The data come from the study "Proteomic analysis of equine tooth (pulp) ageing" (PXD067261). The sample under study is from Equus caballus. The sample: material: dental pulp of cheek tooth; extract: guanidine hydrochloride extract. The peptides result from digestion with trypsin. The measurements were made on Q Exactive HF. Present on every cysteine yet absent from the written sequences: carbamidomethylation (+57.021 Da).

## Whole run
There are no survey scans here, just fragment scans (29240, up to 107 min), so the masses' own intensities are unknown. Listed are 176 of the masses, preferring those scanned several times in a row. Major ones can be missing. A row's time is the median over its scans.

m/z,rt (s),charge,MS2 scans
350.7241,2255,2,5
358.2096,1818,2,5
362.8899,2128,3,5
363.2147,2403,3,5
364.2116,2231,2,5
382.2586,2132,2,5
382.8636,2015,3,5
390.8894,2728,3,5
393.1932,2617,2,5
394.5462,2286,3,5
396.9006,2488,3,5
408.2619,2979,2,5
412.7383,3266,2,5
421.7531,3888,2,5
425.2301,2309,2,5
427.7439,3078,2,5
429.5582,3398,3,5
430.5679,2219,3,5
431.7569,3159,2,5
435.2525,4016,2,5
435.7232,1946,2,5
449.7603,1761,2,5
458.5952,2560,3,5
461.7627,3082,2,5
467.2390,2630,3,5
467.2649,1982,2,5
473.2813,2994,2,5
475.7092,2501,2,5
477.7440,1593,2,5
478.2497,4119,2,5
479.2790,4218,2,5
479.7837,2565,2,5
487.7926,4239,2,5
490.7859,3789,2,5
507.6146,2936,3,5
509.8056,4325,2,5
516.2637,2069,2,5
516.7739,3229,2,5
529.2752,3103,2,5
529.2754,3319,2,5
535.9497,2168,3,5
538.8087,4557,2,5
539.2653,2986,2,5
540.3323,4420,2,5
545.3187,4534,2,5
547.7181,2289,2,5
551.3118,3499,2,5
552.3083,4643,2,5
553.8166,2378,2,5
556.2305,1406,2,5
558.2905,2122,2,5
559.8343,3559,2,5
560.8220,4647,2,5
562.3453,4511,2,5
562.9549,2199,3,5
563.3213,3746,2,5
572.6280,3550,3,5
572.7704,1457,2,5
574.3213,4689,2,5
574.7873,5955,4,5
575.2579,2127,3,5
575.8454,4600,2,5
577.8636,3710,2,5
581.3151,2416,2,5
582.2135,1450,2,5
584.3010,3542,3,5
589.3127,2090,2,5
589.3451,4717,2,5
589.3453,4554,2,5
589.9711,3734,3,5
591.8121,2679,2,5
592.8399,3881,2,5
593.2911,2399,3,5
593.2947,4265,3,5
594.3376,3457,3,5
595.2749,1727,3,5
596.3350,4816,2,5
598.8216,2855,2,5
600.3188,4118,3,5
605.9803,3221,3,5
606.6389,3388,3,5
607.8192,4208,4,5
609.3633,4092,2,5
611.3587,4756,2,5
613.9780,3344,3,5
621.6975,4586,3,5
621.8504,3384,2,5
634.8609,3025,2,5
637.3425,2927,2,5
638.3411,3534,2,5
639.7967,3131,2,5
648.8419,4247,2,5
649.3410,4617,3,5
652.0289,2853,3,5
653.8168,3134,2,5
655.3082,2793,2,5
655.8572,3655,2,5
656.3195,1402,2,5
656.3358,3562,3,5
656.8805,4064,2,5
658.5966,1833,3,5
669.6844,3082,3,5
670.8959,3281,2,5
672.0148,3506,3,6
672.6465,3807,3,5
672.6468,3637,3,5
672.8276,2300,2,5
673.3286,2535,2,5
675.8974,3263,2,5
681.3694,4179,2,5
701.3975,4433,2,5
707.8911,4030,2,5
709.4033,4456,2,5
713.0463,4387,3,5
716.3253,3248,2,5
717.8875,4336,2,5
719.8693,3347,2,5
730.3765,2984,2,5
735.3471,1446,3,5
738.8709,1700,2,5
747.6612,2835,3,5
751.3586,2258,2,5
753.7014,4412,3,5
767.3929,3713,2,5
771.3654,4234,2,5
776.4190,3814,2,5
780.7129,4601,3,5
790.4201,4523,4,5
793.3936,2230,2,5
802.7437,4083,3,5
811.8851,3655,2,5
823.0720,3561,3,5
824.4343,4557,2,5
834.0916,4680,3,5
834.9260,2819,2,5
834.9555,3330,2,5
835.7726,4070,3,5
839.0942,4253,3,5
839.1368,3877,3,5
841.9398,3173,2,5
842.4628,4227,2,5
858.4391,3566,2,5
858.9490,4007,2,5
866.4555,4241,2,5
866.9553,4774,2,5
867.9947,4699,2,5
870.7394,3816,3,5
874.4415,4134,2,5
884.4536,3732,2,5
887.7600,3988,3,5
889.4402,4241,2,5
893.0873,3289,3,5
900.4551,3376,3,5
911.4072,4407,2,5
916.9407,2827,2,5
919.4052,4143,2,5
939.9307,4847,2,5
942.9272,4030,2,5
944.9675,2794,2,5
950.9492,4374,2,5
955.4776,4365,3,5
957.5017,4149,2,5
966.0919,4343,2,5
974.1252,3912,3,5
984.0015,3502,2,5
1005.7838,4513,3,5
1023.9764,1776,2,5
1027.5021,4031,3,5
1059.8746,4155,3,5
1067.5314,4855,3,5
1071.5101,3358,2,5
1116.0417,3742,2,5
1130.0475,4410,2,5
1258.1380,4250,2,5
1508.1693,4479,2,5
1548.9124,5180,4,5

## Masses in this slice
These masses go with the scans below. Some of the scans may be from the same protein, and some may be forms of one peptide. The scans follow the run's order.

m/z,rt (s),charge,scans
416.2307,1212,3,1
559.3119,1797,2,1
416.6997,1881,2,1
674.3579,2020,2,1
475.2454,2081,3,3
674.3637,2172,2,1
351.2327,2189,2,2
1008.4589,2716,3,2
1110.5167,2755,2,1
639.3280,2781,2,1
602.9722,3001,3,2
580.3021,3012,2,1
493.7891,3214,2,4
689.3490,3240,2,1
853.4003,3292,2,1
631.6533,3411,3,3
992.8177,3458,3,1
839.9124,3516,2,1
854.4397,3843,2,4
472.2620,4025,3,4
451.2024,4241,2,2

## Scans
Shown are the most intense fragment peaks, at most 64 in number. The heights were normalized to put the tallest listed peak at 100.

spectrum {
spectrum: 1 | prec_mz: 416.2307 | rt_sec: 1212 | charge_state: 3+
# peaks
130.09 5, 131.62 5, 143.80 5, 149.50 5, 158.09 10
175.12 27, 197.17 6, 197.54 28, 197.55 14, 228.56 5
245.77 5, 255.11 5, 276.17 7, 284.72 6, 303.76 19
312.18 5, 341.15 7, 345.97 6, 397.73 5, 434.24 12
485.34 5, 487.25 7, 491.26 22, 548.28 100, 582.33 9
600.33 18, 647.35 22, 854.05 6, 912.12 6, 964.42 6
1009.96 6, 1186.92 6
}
Best match: KQETIVGGGTTR 99%
Fragment annotation: [(175.12, "y1"), (276.17, "y2"), (434.24, "y4"), (491.26, "y5"), (548.28, "y6"), (647.35, "y7"), (487.25, "b4"), (600.33, "b5"), (158.09, "y1-NH3"), (582.33, "b5-H2O")]

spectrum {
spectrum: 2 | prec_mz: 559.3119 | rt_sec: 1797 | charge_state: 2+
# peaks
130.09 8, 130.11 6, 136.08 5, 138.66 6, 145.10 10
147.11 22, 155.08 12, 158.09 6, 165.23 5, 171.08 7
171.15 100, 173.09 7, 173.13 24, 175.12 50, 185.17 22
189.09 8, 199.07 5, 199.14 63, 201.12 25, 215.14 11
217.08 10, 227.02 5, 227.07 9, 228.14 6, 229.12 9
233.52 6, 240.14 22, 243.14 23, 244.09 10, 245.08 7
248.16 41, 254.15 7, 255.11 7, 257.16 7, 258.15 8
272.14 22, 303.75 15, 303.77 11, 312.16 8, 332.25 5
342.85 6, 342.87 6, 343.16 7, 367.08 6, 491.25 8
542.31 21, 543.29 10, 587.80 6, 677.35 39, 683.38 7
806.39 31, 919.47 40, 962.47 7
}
Best match: VVIESVQDTK 99%
Fragment annotation: [(147.11, "y1"), (248.16, "y2"), (491.25, "y4"), (677.35, "y6"), (806.39, "y7"), (919.47, "y8"), (199.14, "b2"), (130.09, "y1-NH3"), (171.15, "a2"), (189.09, "internal ES-CO"), (199.07, "internal ES-H2O"), (215.14, "internal IE-CO"), (217.08, "internal ES"), (228.14, "internal VQ"), (243.14, "internal IE"), (244.09, "internal QD"), (343.16, "internal VQD")]

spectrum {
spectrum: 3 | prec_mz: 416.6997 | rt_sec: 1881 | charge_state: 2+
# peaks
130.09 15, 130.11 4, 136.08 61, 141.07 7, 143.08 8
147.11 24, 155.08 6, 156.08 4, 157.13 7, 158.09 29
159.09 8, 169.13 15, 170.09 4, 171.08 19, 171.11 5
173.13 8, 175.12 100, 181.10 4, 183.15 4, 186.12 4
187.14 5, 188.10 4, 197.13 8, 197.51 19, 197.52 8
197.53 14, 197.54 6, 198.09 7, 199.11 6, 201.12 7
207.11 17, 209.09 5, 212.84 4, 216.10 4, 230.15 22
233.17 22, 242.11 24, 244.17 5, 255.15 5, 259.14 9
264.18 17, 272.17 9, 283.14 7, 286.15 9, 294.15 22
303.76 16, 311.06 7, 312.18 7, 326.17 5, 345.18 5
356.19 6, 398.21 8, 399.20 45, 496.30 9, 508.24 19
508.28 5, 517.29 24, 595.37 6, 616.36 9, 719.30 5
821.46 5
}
Best match: no peptide assigned

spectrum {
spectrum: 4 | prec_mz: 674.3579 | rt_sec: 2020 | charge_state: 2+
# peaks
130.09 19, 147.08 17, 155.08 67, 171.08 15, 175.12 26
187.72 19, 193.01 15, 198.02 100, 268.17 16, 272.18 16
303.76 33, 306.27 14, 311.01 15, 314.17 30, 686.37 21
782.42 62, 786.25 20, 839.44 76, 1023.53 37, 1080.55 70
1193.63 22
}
Best match: GPLGP(+15.99)AGPP(+15.99)GGP(+15.99)GLR 35% or anything else 65%
Fragment annotation: [(175.12, "y1"), (782.42, "y8"), (839.44, "y9"), (1023.53, "y11"), (1080.55, "y12"), (1193.63, "y13"), (155.08, "b2"), (268.17, "b3"), (171.08, "internal GP(+15.99)")]

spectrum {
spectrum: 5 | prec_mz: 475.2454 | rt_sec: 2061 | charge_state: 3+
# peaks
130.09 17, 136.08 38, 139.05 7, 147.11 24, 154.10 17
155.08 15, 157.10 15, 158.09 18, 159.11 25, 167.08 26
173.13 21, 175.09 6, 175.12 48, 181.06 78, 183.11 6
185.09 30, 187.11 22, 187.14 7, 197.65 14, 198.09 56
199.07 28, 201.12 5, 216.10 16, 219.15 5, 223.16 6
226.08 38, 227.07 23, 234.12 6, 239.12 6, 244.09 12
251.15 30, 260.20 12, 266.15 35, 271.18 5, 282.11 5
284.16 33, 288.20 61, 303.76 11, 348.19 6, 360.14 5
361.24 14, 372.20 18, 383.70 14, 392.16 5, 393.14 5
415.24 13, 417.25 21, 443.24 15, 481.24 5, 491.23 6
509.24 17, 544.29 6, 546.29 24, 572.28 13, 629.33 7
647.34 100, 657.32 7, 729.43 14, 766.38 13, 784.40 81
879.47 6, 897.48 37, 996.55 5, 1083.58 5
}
Best match: QDPSVLHTEELR 99%
Fragment annotation: [(175.12, "y1"), (288.20, "y2"), (417.25, "y3"), (546.29, "y4"), (647.34, "y5"), (784.40, "y6"), (897.48, "y7"), (996.55, "y8"), (1083.58, "y9"), (244.09, "b2"), (158.09, "y1-NH3"), (271.18, "y2-NH3"), (629.33, "y5-H2O"), (766.38, "y6-H2O"), (383.70, "y6-H2O²⁺"), (879.47, "y7-H2O"), (226.08, "b2-H2O"), (227.07, "b2-NH3"), (509.24, "b5-H2O"), (216.10, "a2"), (157.10, "internal PS-CO"), (159.11, "internal SV-CO"), (167.08, "internal PS-H2O"), (185.09, "internal PS"), (187.11, "internal SV"), (223.16, "internal LH-CO"), (239.12, "internal HT"), (251.15, "internal LH"), (266.15, "internal PSV-H2O"), (284.16, "internal PSV"), (360.14, "internal TEE"), (481.24, "internal LHTE")]

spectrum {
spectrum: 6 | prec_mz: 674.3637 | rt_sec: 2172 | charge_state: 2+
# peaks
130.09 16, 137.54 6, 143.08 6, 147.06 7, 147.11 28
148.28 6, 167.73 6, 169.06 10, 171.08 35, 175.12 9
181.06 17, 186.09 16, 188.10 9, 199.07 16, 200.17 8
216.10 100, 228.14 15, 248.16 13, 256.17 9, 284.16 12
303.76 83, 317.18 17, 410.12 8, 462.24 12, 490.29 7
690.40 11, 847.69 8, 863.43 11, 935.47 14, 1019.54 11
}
Best match: SQLNSQSLEITK 99%
Fragment annotation: [(147.11, "y1"), (248.16, "y2"), (490.29, "y4"), (690.40, "y6"), (1019.54, "y9"), (216.10, "b2"), (130.09, "y1-NH3"), (199.07, "b2-NH3"), (188.10, "a2"), (228.14, "internal LN")]

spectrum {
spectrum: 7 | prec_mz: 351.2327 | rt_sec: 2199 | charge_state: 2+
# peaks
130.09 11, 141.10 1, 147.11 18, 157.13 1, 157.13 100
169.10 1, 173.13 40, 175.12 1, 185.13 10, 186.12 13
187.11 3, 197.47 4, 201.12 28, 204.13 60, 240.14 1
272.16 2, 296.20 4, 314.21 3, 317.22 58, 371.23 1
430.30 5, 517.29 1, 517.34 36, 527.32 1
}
Best match: AISILGK 98%
Fragment annotation: [(147.11, "y1"), (204.13, "y2"), (317.22, "y3"), (430.30, "y4"), (517.34, "y5"), (185.13, "b2"), (272.16, "b3"), (130.09, "y1-NH3"), (186.12, "y2-H2O"), (187.11, "y2-NH3"), (157.13, "a2"), (173.13, "internal IS-CO"), (201.12, "internal IS"), (296.20, "internal ISI-H2O"), (314.21, "internal ISI"), (371.23, "internal SILG")]

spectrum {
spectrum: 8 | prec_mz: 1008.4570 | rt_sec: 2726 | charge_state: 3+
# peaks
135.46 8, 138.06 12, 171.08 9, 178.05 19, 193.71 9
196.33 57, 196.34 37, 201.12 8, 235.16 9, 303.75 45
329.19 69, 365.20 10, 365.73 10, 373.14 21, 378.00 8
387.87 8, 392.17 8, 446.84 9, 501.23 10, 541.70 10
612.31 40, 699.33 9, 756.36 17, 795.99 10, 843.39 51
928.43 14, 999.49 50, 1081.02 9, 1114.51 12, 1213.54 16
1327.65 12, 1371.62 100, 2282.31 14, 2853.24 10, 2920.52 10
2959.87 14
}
Best match: unidentified

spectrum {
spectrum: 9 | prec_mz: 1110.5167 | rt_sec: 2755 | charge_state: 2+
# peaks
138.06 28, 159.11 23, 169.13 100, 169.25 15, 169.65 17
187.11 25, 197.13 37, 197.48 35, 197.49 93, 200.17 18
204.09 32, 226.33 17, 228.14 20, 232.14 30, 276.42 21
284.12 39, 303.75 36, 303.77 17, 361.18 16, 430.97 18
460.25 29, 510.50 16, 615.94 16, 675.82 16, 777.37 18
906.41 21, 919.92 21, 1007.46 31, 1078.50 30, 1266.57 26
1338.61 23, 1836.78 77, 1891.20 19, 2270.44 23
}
Best match: SVPVPGESEAGMATETTDVEGR via the M+1 peak 90%
Fragment annotation: [(232.14, "y2"), (361.18, "y3"), (460.25, "y4"), (777.37, "y7"), (906.41, "y8"), (1007.46, "y9"), (1078.50, "y10"), (1266.57, "y12"), (1836.78, "y18"), (187.11, "b2"), (159.11, "a2"), (284.12, "internal PGE")]

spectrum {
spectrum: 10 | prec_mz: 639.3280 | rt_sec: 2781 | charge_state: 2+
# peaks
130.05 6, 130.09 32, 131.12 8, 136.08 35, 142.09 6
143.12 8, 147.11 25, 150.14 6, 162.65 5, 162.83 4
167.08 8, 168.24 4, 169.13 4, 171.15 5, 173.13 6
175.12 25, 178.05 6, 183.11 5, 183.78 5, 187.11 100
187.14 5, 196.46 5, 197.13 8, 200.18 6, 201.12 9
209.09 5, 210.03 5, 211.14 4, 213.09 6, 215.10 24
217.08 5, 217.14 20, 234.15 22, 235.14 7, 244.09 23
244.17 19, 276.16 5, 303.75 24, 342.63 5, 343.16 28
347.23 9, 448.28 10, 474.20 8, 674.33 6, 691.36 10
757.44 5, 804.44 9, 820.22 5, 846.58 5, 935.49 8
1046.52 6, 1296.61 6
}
Best match: DVQMLQDTISK 99%
Fragment annotation: [(147.11, "y1"), (234.15, "y2"), (347.23, "y3"), (448.28, "y4"), (691.36, "y6"), (804.44, "y7"), (935.49, "y8"), (215.10, "b2"), (343.16, "b3"), (474.20, "b4"), (130.09, "y1-NH3"), (674.33, "y6-NH3"), (1046.52, "y9-NH3"), (187.11, "a2"), (173.13, "internal IS-CO"), (183.11, "internal IS-H2O"), (201.12, "internal IS"), (217.08, "internal DT"), (244.09, "internal QD")]

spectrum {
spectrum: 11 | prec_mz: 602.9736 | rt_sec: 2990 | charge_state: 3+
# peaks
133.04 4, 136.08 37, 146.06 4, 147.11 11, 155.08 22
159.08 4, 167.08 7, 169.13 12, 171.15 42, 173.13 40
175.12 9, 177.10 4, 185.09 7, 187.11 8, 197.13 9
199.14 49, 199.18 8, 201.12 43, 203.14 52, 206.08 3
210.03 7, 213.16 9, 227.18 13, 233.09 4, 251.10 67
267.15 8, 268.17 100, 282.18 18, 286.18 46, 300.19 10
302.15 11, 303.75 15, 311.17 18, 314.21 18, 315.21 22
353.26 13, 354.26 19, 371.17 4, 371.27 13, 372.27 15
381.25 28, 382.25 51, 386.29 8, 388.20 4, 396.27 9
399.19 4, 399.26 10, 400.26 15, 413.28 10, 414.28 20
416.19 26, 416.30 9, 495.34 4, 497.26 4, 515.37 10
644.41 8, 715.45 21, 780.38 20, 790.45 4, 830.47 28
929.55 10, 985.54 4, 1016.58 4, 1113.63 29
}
Best match: DYPGFNPSVDAEVIRK 99%
Fragment annotation: [(147.11, "y1"), (416.30, "y3"), (515.37, "y4"), (644.41, "y5"), (715.45, "y6"), (830.47, "y7"), (929.55, "y8"), (1016.58, "y9"), (1113.63, "y10"), (251.10, "a2"), (302.15, "internal PGF"), (399.19, "internal PSVD"), (416.19, "internal PGFN"), (136.08, "imm Y")]

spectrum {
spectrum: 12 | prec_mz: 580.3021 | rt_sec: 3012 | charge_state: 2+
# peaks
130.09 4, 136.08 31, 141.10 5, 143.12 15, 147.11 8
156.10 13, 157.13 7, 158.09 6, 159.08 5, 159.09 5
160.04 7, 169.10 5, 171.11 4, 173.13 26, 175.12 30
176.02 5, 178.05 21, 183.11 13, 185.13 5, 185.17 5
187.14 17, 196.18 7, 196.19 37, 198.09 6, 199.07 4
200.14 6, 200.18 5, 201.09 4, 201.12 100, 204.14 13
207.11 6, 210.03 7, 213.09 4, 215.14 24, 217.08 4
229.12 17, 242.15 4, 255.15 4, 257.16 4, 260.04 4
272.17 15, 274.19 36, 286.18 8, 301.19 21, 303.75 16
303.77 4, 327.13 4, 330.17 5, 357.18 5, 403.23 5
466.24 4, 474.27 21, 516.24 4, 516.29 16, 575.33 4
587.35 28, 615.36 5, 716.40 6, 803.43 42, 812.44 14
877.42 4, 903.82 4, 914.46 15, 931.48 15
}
Best match: DIQSELAEVR 99%
Fragment annotation: [(175.12, "y1"), (274.19, "y2"), (403.23, "y3"), (474.27, "y4"), (587.35, "y5"), (716.40, "y6"), (803.43, "y7"), (931.48, "y8"), (229.12, "b2"), (357.18, "b3"), (158.09, "y1-NH3"), (257.16, "y2-NH3"), (914.46, "y8-NH3"), (201.12, "a2"), (157.13, "internal LA-CO"), (185.13, "internal LA"), (199.07, "internal SE-H2O"), (201.09, "internal AE"), (217.08, "internal SE"), (242.15, "internal IQ"), (330.17, "internal SEL")]

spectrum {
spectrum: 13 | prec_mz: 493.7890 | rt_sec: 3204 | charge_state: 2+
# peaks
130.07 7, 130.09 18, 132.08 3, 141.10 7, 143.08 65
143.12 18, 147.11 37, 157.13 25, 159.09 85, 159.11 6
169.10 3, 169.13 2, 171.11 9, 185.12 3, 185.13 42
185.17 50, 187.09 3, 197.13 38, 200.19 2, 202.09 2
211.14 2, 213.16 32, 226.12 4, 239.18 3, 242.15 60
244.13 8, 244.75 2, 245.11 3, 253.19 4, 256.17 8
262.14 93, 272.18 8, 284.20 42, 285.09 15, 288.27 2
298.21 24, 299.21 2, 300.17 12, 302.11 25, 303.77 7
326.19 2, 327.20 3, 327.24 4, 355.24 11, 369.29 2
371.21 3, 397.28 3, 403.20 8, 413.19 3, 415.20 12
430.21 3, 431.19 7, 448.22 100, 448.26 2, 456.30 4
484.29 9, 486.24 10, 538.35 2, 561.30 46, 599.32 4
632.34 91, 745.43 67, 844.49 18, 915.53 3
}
Best match: AAVLALWDK 99%
Fragment annotation: [(147.11, "y1"), (262.14, "y2"), (448.22, "y3"), (561.30, "y4"), (632.34, "y5"), (745.43, "y6"), (844.49, "y7"), (915.53, "y8"), (143.08, "b2"), (242.15, "b3"), (355.24, "b4"), (130.09, "y1-NH3"), (244.13, "y2-H2O"), (245.11, "y2-NH3"), (430.21, "y3-H2O"), (431.19, "y3-NH3"), (327.24, "a4"), (143.12, "internal AV-CO"), (157.13, "internal LA-CO"), (171.11, "internal AV"), (185.13, "internal LA"), (185.17, "internal VL-CO"), (213.16, "internal VL"), (272.18, "internal LW-CO"), (284.20, "internal AVL"), (298.21, "internal LAL"), (300.17, "internal LW"), (302.11, "internal WD"), (371.21, "internal ALW"), (397.28, "internal VLAL"), (415.20, "internal LWD"), (484.29, "internal LALW"), (486.24, "internal ALWD"), (159.09, "imm W")]

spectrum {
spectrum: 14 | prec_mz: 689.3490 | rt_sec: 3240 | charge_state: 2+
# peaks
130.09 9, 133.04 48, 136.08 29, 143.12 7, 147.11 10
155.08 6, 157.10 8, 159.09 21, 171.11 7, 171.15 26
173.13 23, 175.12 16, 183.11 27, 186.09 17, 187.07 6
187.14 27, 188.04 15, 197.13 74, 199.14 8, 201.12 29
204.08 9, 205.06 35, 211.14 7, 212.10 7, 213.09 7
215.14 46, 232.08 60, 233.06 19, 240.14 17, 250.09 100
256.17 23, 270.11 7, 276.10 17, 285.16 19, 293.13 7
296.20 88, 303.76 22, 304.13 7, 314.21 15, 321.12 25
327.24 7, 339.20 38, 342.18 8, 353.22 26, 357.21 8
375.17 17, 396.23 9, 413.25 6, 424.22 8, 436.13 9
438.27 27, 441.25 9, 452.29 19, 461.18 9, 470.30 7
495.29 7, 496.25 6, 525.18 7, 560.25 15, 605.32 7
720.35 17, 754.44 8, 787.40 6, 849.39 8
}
Best match: ITVVGVGQVGM(+15.99)ACA 99%
Fragment annotation: [(250.09, "y2"), (321.12, "y3"), (525.18, "y5"), (215.14, "b2"), (314.21, "b3"), (470.30, "b5"), (754.44, "b8"), (232.08, "y2-H2O"), (461.18, "y5-CH4SO"), (560.25, "y6-CH4SO"), (197.13, "b2-H2O"), (296.20, "b3-H2O"), (452.29, "b5-H2O"), (187.14, "a2"), (256.17, "internal VVG"), (276.10, "internal GM(+15.99)A"), (285.16, "internal VGQ"), (304.13, "internal VGM(+15.99)"), (342.18, "internal GVGQ"), (357.21, "internal TVVG"), (375.17, "internal VGM(+15.99)A"), (436.13, "internal GM(+15.99)AC"), (133.04, "imm C(cam)")]

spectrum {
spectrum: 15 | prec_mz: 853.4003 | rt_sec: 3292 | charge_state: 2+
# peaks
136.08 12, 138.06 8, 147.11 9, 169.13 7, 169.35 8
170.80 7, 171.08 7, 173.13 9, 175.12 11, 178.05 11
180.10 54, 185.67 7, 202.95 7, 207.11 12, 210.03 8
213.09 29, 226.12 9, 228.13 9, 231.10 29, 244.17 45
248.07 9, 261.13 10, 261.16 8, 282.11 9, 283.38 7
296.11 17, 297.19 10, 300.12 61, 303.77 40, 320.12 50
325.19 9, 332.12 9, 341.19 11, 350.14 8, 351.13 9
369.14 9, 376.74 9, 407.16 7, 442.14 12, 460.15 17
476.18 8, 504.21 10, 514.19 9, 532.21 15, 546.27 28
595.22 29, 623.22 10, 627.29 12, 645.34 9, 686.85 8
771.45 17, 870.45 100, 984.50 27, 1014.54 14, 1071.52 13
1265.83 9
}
Best match: DSFGDLSNPGAVMGNPK 99%
Fragment annotation: [(147.11, "y1"), (244.17, "y2"), (546.27, "y5"), (645.34, "y6"), (870.45, "y9"), (984.50, "y10"), (1071.52, "y11"), (350.14, "b3"), (407.16, "b4"), (341.19, "y3-NH3"), (332.12, "b3-H2O"), (226.12, "internal PGA"), (228.13, "internal GAV"), (320.12, "internal FGD"), (325.19, "internal PGAV")]

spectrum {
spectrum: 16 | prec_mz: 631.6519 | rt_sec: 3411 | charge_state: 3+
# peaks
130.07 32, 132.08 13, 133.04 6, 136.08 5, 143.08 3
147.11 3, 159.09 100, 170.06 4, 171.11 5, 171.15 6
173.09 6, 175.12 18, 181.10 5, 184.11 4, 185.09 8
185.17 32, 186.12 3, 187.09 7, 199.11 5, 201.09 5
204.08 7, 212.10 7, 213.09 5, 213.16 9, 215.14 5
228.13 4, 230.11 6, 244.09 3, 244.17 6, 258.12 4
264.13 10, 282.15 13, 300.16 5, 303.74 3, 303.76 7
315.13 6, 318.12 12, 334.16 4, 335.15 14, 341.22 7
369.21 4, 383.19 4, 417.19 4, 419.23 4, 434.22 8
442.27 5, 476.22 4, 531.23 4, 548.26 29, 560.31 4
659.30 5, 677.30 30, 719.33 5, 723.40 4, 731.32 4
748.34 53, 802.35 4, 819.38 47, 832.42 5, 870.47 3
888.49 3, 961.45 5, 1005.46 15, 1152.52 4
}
Best match: LVQTPTTFWAAENVCR 99%
Fragment annotation: [(175.12, "y1"), (335.15, "y2"), (434.22, "y3"), (548.26, "y4"), (677.30, "y5"), (748.34, "y6"), (819.38, "y7"), (1005.46, "y8"), (1152.52, "y9"), (213.16, "b2"), (341.22, "b3"), (442.27, "b4"), (888.49, "b8"), (318.12, "y2-NH3"), (417.19, "y3-NH3"), (531.23, "y4-NH3"), (659.30, "y5-H2O"), (731.32, "y6-NH3"), (802.35, "y7-NH3"), (723.40, "b7-H2O"), (870.47, "b8-H2O"), (185.17, "a2"), (143.08, "internal AA"), (171.11, "internal TP-CO"), (173.09, "internal AE-CO"), (181.10, "internal TP-H2O"), (199.11, "internal TP"), (201.09, "internal AE"), (212.10, "internal QT-H2O"), (228.13, "internal VQ"), (230.11, "internal QT"), (244.09, "internal EN"), (258.12, "internal WA"), (282.15, "internal TPT-H2O"), (300.16, "internal TPT"), (315.13, "internal AEN"), (334.16, "internal FW"), (133.04, "imm C(cam)"), (159.09, "imm W")]

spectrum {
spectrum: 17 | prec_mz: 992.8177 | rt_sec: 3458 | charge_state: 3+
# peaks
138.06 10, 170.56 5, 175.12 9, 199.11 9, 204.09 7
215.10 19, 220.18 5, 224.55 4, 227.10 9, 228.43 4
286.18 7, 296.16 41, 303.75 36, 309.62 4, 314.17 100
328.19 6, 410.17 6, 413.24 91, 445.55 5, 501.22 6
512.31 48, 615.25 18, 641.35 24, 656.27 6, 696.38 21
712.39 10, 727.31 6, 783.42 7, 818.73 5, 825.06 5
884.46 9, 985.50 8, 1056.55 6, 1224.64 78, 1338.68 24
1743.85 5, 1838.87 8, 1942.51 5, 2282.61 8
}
Best match: (+42.01)-ATVVVEAAEPEPSGGMANPAATTSPSLSHR 99%
Fragment annotation: [(175.12, "y1"), (696.38, "y6"), (884.46, "y8"), (985.50, "y9"), (1056.55, "y10"), (1224.64, "y12"), (1338.68, "y13"), (1838.87, "y19"), (215.10, "b2"), (314.17, "b3"), (413.24, "b4"), (512.31, "b5"), (641.35, "b6"), (712.39, "b7"), (783.42, "b8"), (296.16, "b3-H2O"), (286.18, "a3"), (199.11, "internal EP-CO"), (227.10, "internal EP"), (328.19, "internal VVE"), (501.22, "internal PSGGMA")]

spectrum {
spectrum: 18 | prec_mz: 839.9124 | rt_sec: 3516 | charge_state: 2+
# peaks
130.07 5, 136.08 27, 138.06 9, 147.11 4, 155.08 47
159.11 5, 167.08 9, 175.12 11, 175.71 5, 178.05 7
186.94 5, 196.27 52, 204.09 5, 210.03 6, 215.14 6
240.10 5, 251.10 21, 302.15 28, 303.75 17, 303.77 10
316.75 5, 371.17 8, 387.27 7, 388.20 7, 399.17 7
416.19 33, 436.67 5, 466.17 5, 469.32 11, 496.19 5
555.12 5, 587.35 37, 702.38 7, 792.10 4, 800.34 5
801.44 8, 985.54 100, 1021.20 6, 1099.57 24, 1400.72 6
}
Against scan 11, the neutral mass is about 128.09 Da lighter. Shifted by that mass: scan 11's y4 to 387.27 (y3 here), y6 to 587.35 (y5 here), y7 to 702.38 (y6 here), y8 to 801.44 (y7 here), y10 to 985.54 (y9 here).
Best match: DYPGFNPSVDAEVIR 99%
Fragment annotation: [(175.12, "y1"), (387.27, "y3"), (587.35, "y5"), (702.38, "y6"), (801.44, "y7"), (985.54, "y9"), (1099.57, "y10"), (1400.72, "y13"), (251.10, "a2"), (155.08, "internal PG"), (302.15, "internal PGF"), (416.19, "internal PGFN"), (136.08, "imm Y")]

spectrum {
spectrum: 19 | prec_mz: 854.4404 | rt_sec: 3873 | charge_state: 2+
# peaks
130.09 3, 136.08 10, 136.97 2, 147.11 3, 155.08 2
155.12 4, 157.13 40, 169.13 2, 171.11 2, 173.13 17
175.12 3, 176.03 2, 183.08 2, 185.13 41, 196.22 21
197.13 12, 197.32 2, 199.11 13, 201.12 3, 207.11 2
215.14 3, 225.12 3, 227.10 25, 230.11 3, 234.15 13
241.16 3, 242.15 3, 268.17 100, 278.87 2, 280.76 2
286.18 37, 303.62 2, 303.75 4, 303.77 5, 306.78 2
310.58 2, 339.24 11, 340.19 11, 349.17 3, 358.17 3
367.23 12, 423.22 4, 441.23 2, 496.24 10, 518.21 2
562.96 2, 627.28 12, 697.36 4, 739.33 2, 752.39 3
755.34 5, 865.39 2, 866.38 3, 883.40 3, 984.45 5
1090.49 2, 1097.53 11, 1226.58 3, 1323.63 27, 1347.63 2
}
Best match: ALTVPELTQQMFDSK 99%
Fragment annotation: [(147.11, "y1"), (234.15, "y2"), (349.17, "y3"), (496.24, "y4"), (627.28, "y5"), (755.34, "y6"), (883.40, "y7"), (984.45, "y8"), (1097.53, "y9"), (1226.58, "y10"), (1323.63, "y11"), (185.13, "b2"), (286.18, "b3"), (130.09, "y1-NH3"), (865.39, "y7-H2O"), (866.38, "y7-NH3"), (268.17, "b3-H2O"), (367.23, "b4-H2O"), (157.13, "a2"), (169.13, "internal VP-CO"), (173.13, "internal TV-CO"), (197.13, "internal VP"), (199.11, "internal PE-CO"), (201.12, "internal TV"), (215.14, "internal LT"), (227.10, "internal PE"), (230.11, "internal TQ"), (340.19, "internal PEL"), (358.17, "internal TQQ"), (441.23, "internal PELT"), (697.36, "internal PELTQQ")]

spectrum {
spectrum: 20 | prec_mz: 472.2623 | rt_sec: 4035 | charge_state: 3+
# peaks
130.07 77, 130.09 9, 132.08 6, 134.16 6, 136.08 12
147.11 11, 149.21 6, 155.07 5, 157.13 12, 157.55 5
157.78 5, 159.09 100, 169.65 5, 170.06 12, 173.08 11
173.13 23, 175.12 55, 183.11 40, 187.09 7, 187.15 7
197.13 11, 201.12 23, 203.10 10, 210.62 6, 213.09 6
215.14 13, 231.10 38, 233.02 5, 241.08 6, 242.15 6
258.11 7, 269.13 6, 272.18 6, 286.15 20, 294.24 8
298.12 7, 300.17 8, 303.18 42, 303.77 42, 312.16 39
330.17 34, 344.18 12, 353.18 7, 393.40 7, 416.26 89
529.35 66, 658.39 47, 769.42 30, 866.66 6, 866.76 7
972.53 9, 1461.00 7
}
Best match: VTEIWQELLQR 99%
Fragment annotation: [(175.12, "y1"), (303.18, "y2"), (416.26, "y3"), (529.35, "y4"), (658.39, "y5"), (972.53, "y7"), (201.12, "b2"), (330.17, "b3"), (286.15, "y2-NH3"), (769.42, "y6-NH3"), (183.11, "b2-H2O"), (312.16, "b3-H2O"), (173.13, "a2"), (203.10, "internal TE-CO"), (213.09, "internal TE-H2O"), (231.10, "internal TE"), (242.15, "internal LQ"), (258.11, "internal QE"), (272.18, "internal IW-CO"), (300.17, "internal IW"), (344.18, "internal TEI"), (159.09, "imm W")]

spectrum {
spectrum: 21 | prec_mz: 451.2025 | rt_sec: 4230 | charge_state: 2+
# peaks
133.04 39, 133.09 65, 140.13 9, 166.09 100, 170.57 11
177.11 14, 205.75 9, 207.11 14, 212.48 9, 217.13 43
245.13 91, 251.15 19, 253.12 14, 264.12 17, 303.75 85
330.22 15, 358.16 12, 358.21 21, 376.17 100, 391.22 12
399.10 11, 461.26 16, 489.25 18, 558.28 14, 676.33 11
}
Best match: MPFICSF 95%
Fragment annotation: [(166.09, "y1"), (253.12, "y2"), (376.17, "b3"), (489.25, "b4"), (358.16, "b3-H2O"), (461.26, "a4"), (358.21, "internal PFI"), (133.04, "imm C(cam)")]

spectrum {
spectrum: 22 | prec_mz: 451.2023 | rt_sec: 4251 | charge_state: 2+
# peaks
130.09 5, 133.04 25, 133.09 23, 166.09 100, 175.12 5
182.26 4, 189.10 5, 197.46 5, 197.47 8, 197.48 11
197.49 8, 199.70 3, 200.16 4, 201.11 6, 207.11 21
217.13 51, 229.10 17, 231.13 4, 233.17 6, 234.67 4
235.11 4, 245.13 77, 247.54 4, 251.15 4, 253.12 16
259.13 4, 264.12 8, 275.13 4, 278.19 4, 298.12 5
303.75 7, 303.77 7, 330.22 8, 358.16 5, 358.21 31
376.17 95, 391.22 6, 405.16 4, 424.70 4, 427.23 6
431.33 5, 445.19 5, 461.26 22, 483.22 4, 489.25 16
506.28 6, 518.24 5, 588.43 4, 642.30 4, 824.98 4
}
Same precursor as scan 21 and at about the same time. The peaks in common include scan 21's b3, b4, y1 and y2.
Best match: MPFICSF 98%
Fragment annotation: [(166.09, "y1"), (253.12, "y2"), (229.10, "b2"), (376.17, "b3"), (489.25, "b4"), (235.11, "y2-H2O"), (358.16, "b3-H2O"), (201.11, "a2"), (461.26, "a4"), (358.21, "internal PFI"), (518.24, "internal PFIC"), (133.04, "imm C(cam)")]

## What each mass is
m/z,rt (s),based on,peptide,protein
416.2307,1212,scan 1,KQETIVGGGTTR,COL14A1
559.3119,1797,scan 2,VVIESVQDTK,COL14A1
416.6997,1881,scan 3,unassigned,-
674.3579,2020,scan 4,GPLGP(+15.99)AGPP(+15.99)GGP(+15.99)GLR (only a guess),"COL14A1, if the peptide is right"
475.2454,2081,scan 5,QDPSVLHTEELR,Hsc70-interacting protein-like protein (A0A3Q2HLY5)
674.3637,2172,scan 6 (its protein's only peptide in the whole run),SQLNSQSLEITK,USO1 (rests on one peptide)
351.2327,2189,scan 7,AISILGK,LDHB
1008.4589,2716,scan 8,unassigned,-
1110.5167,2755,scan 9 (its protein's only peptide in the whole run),SVPVPGESEAGMATETTDVEGR via the M+1 peak,USO1 (rests on one peptide)
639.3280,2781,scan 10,DVQMLQDTISK,CDC37
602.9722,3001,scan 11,DYPGFNPSVDAEVIRK,ANXA3
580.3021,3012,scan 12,DIQSELAEVR,EMILIN2
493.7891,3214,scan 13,AAVLALWDK,HBB (or a close relative)
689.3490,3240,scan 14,ITVVGVGQVGM(+15.99)ACA,LDHB
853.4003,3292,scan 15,DSFGDLSNPGAVMGNPK,HBB (or a close relative)
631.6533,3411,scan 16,LVQTPTTFWAAENVCR,C-type lectin domain-containing protein (A0A3Q2I1Y5)
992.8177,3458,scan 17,(+42.01)-ATVVVEAAEPEPSGGMANPAATTSPSLSHR,MAP1B
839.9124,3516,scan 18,DYPGFNPSVDAEVIR,ANXA3
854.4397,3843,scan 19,ALTVPELTQQMFDSK,a variant or close relative of TUBB4A
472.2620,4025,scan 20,VTEIWQELLQR,SOD3
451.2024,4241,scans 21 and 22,MPFICSF,C-type lectin domain-containing protein (A0A3Q2I1Y5)

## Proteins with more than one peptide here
- Scans 1 and 2: 2 peptides of Collagen alpha-1(XIV) chain (COL14A1, A0A9L0RD15). These scans cover residues 950-971 of its 1796 residues. Scan 4 may belong here too.
- Scans 6 and 9: 2 peptides of General vesicular transport factor p115 (USO1, A0A3Q2HND6). These scans cover residues 811-822 and 840-861 of its 974 residues.
- Scans 7 and 14: 2 peptides of L-lactate dehydrogenase (LDHB, A0A3Q2LJK9). These scans cover residues 80-99 of its 390 residues.
- Scans 11 and 18: 2 peptides of Annexin (ANXA3, A0A9L0RNG0). These scans cover residues 14-29 of its 333 residues.
- Scans 13 and 15: 2 peptides of Hemoglobin subunit beta (HBB, P02062). These scans cover residues 9-17 and 43-59 of its 146 residues.
- Scans 16, 21 and 22: 2 peptides of C-type lectin domain-containing protein (LOC100147109, A0A3Q2I1Y5). These scans cover residues 114-129 and 219-225 of its 225 residues.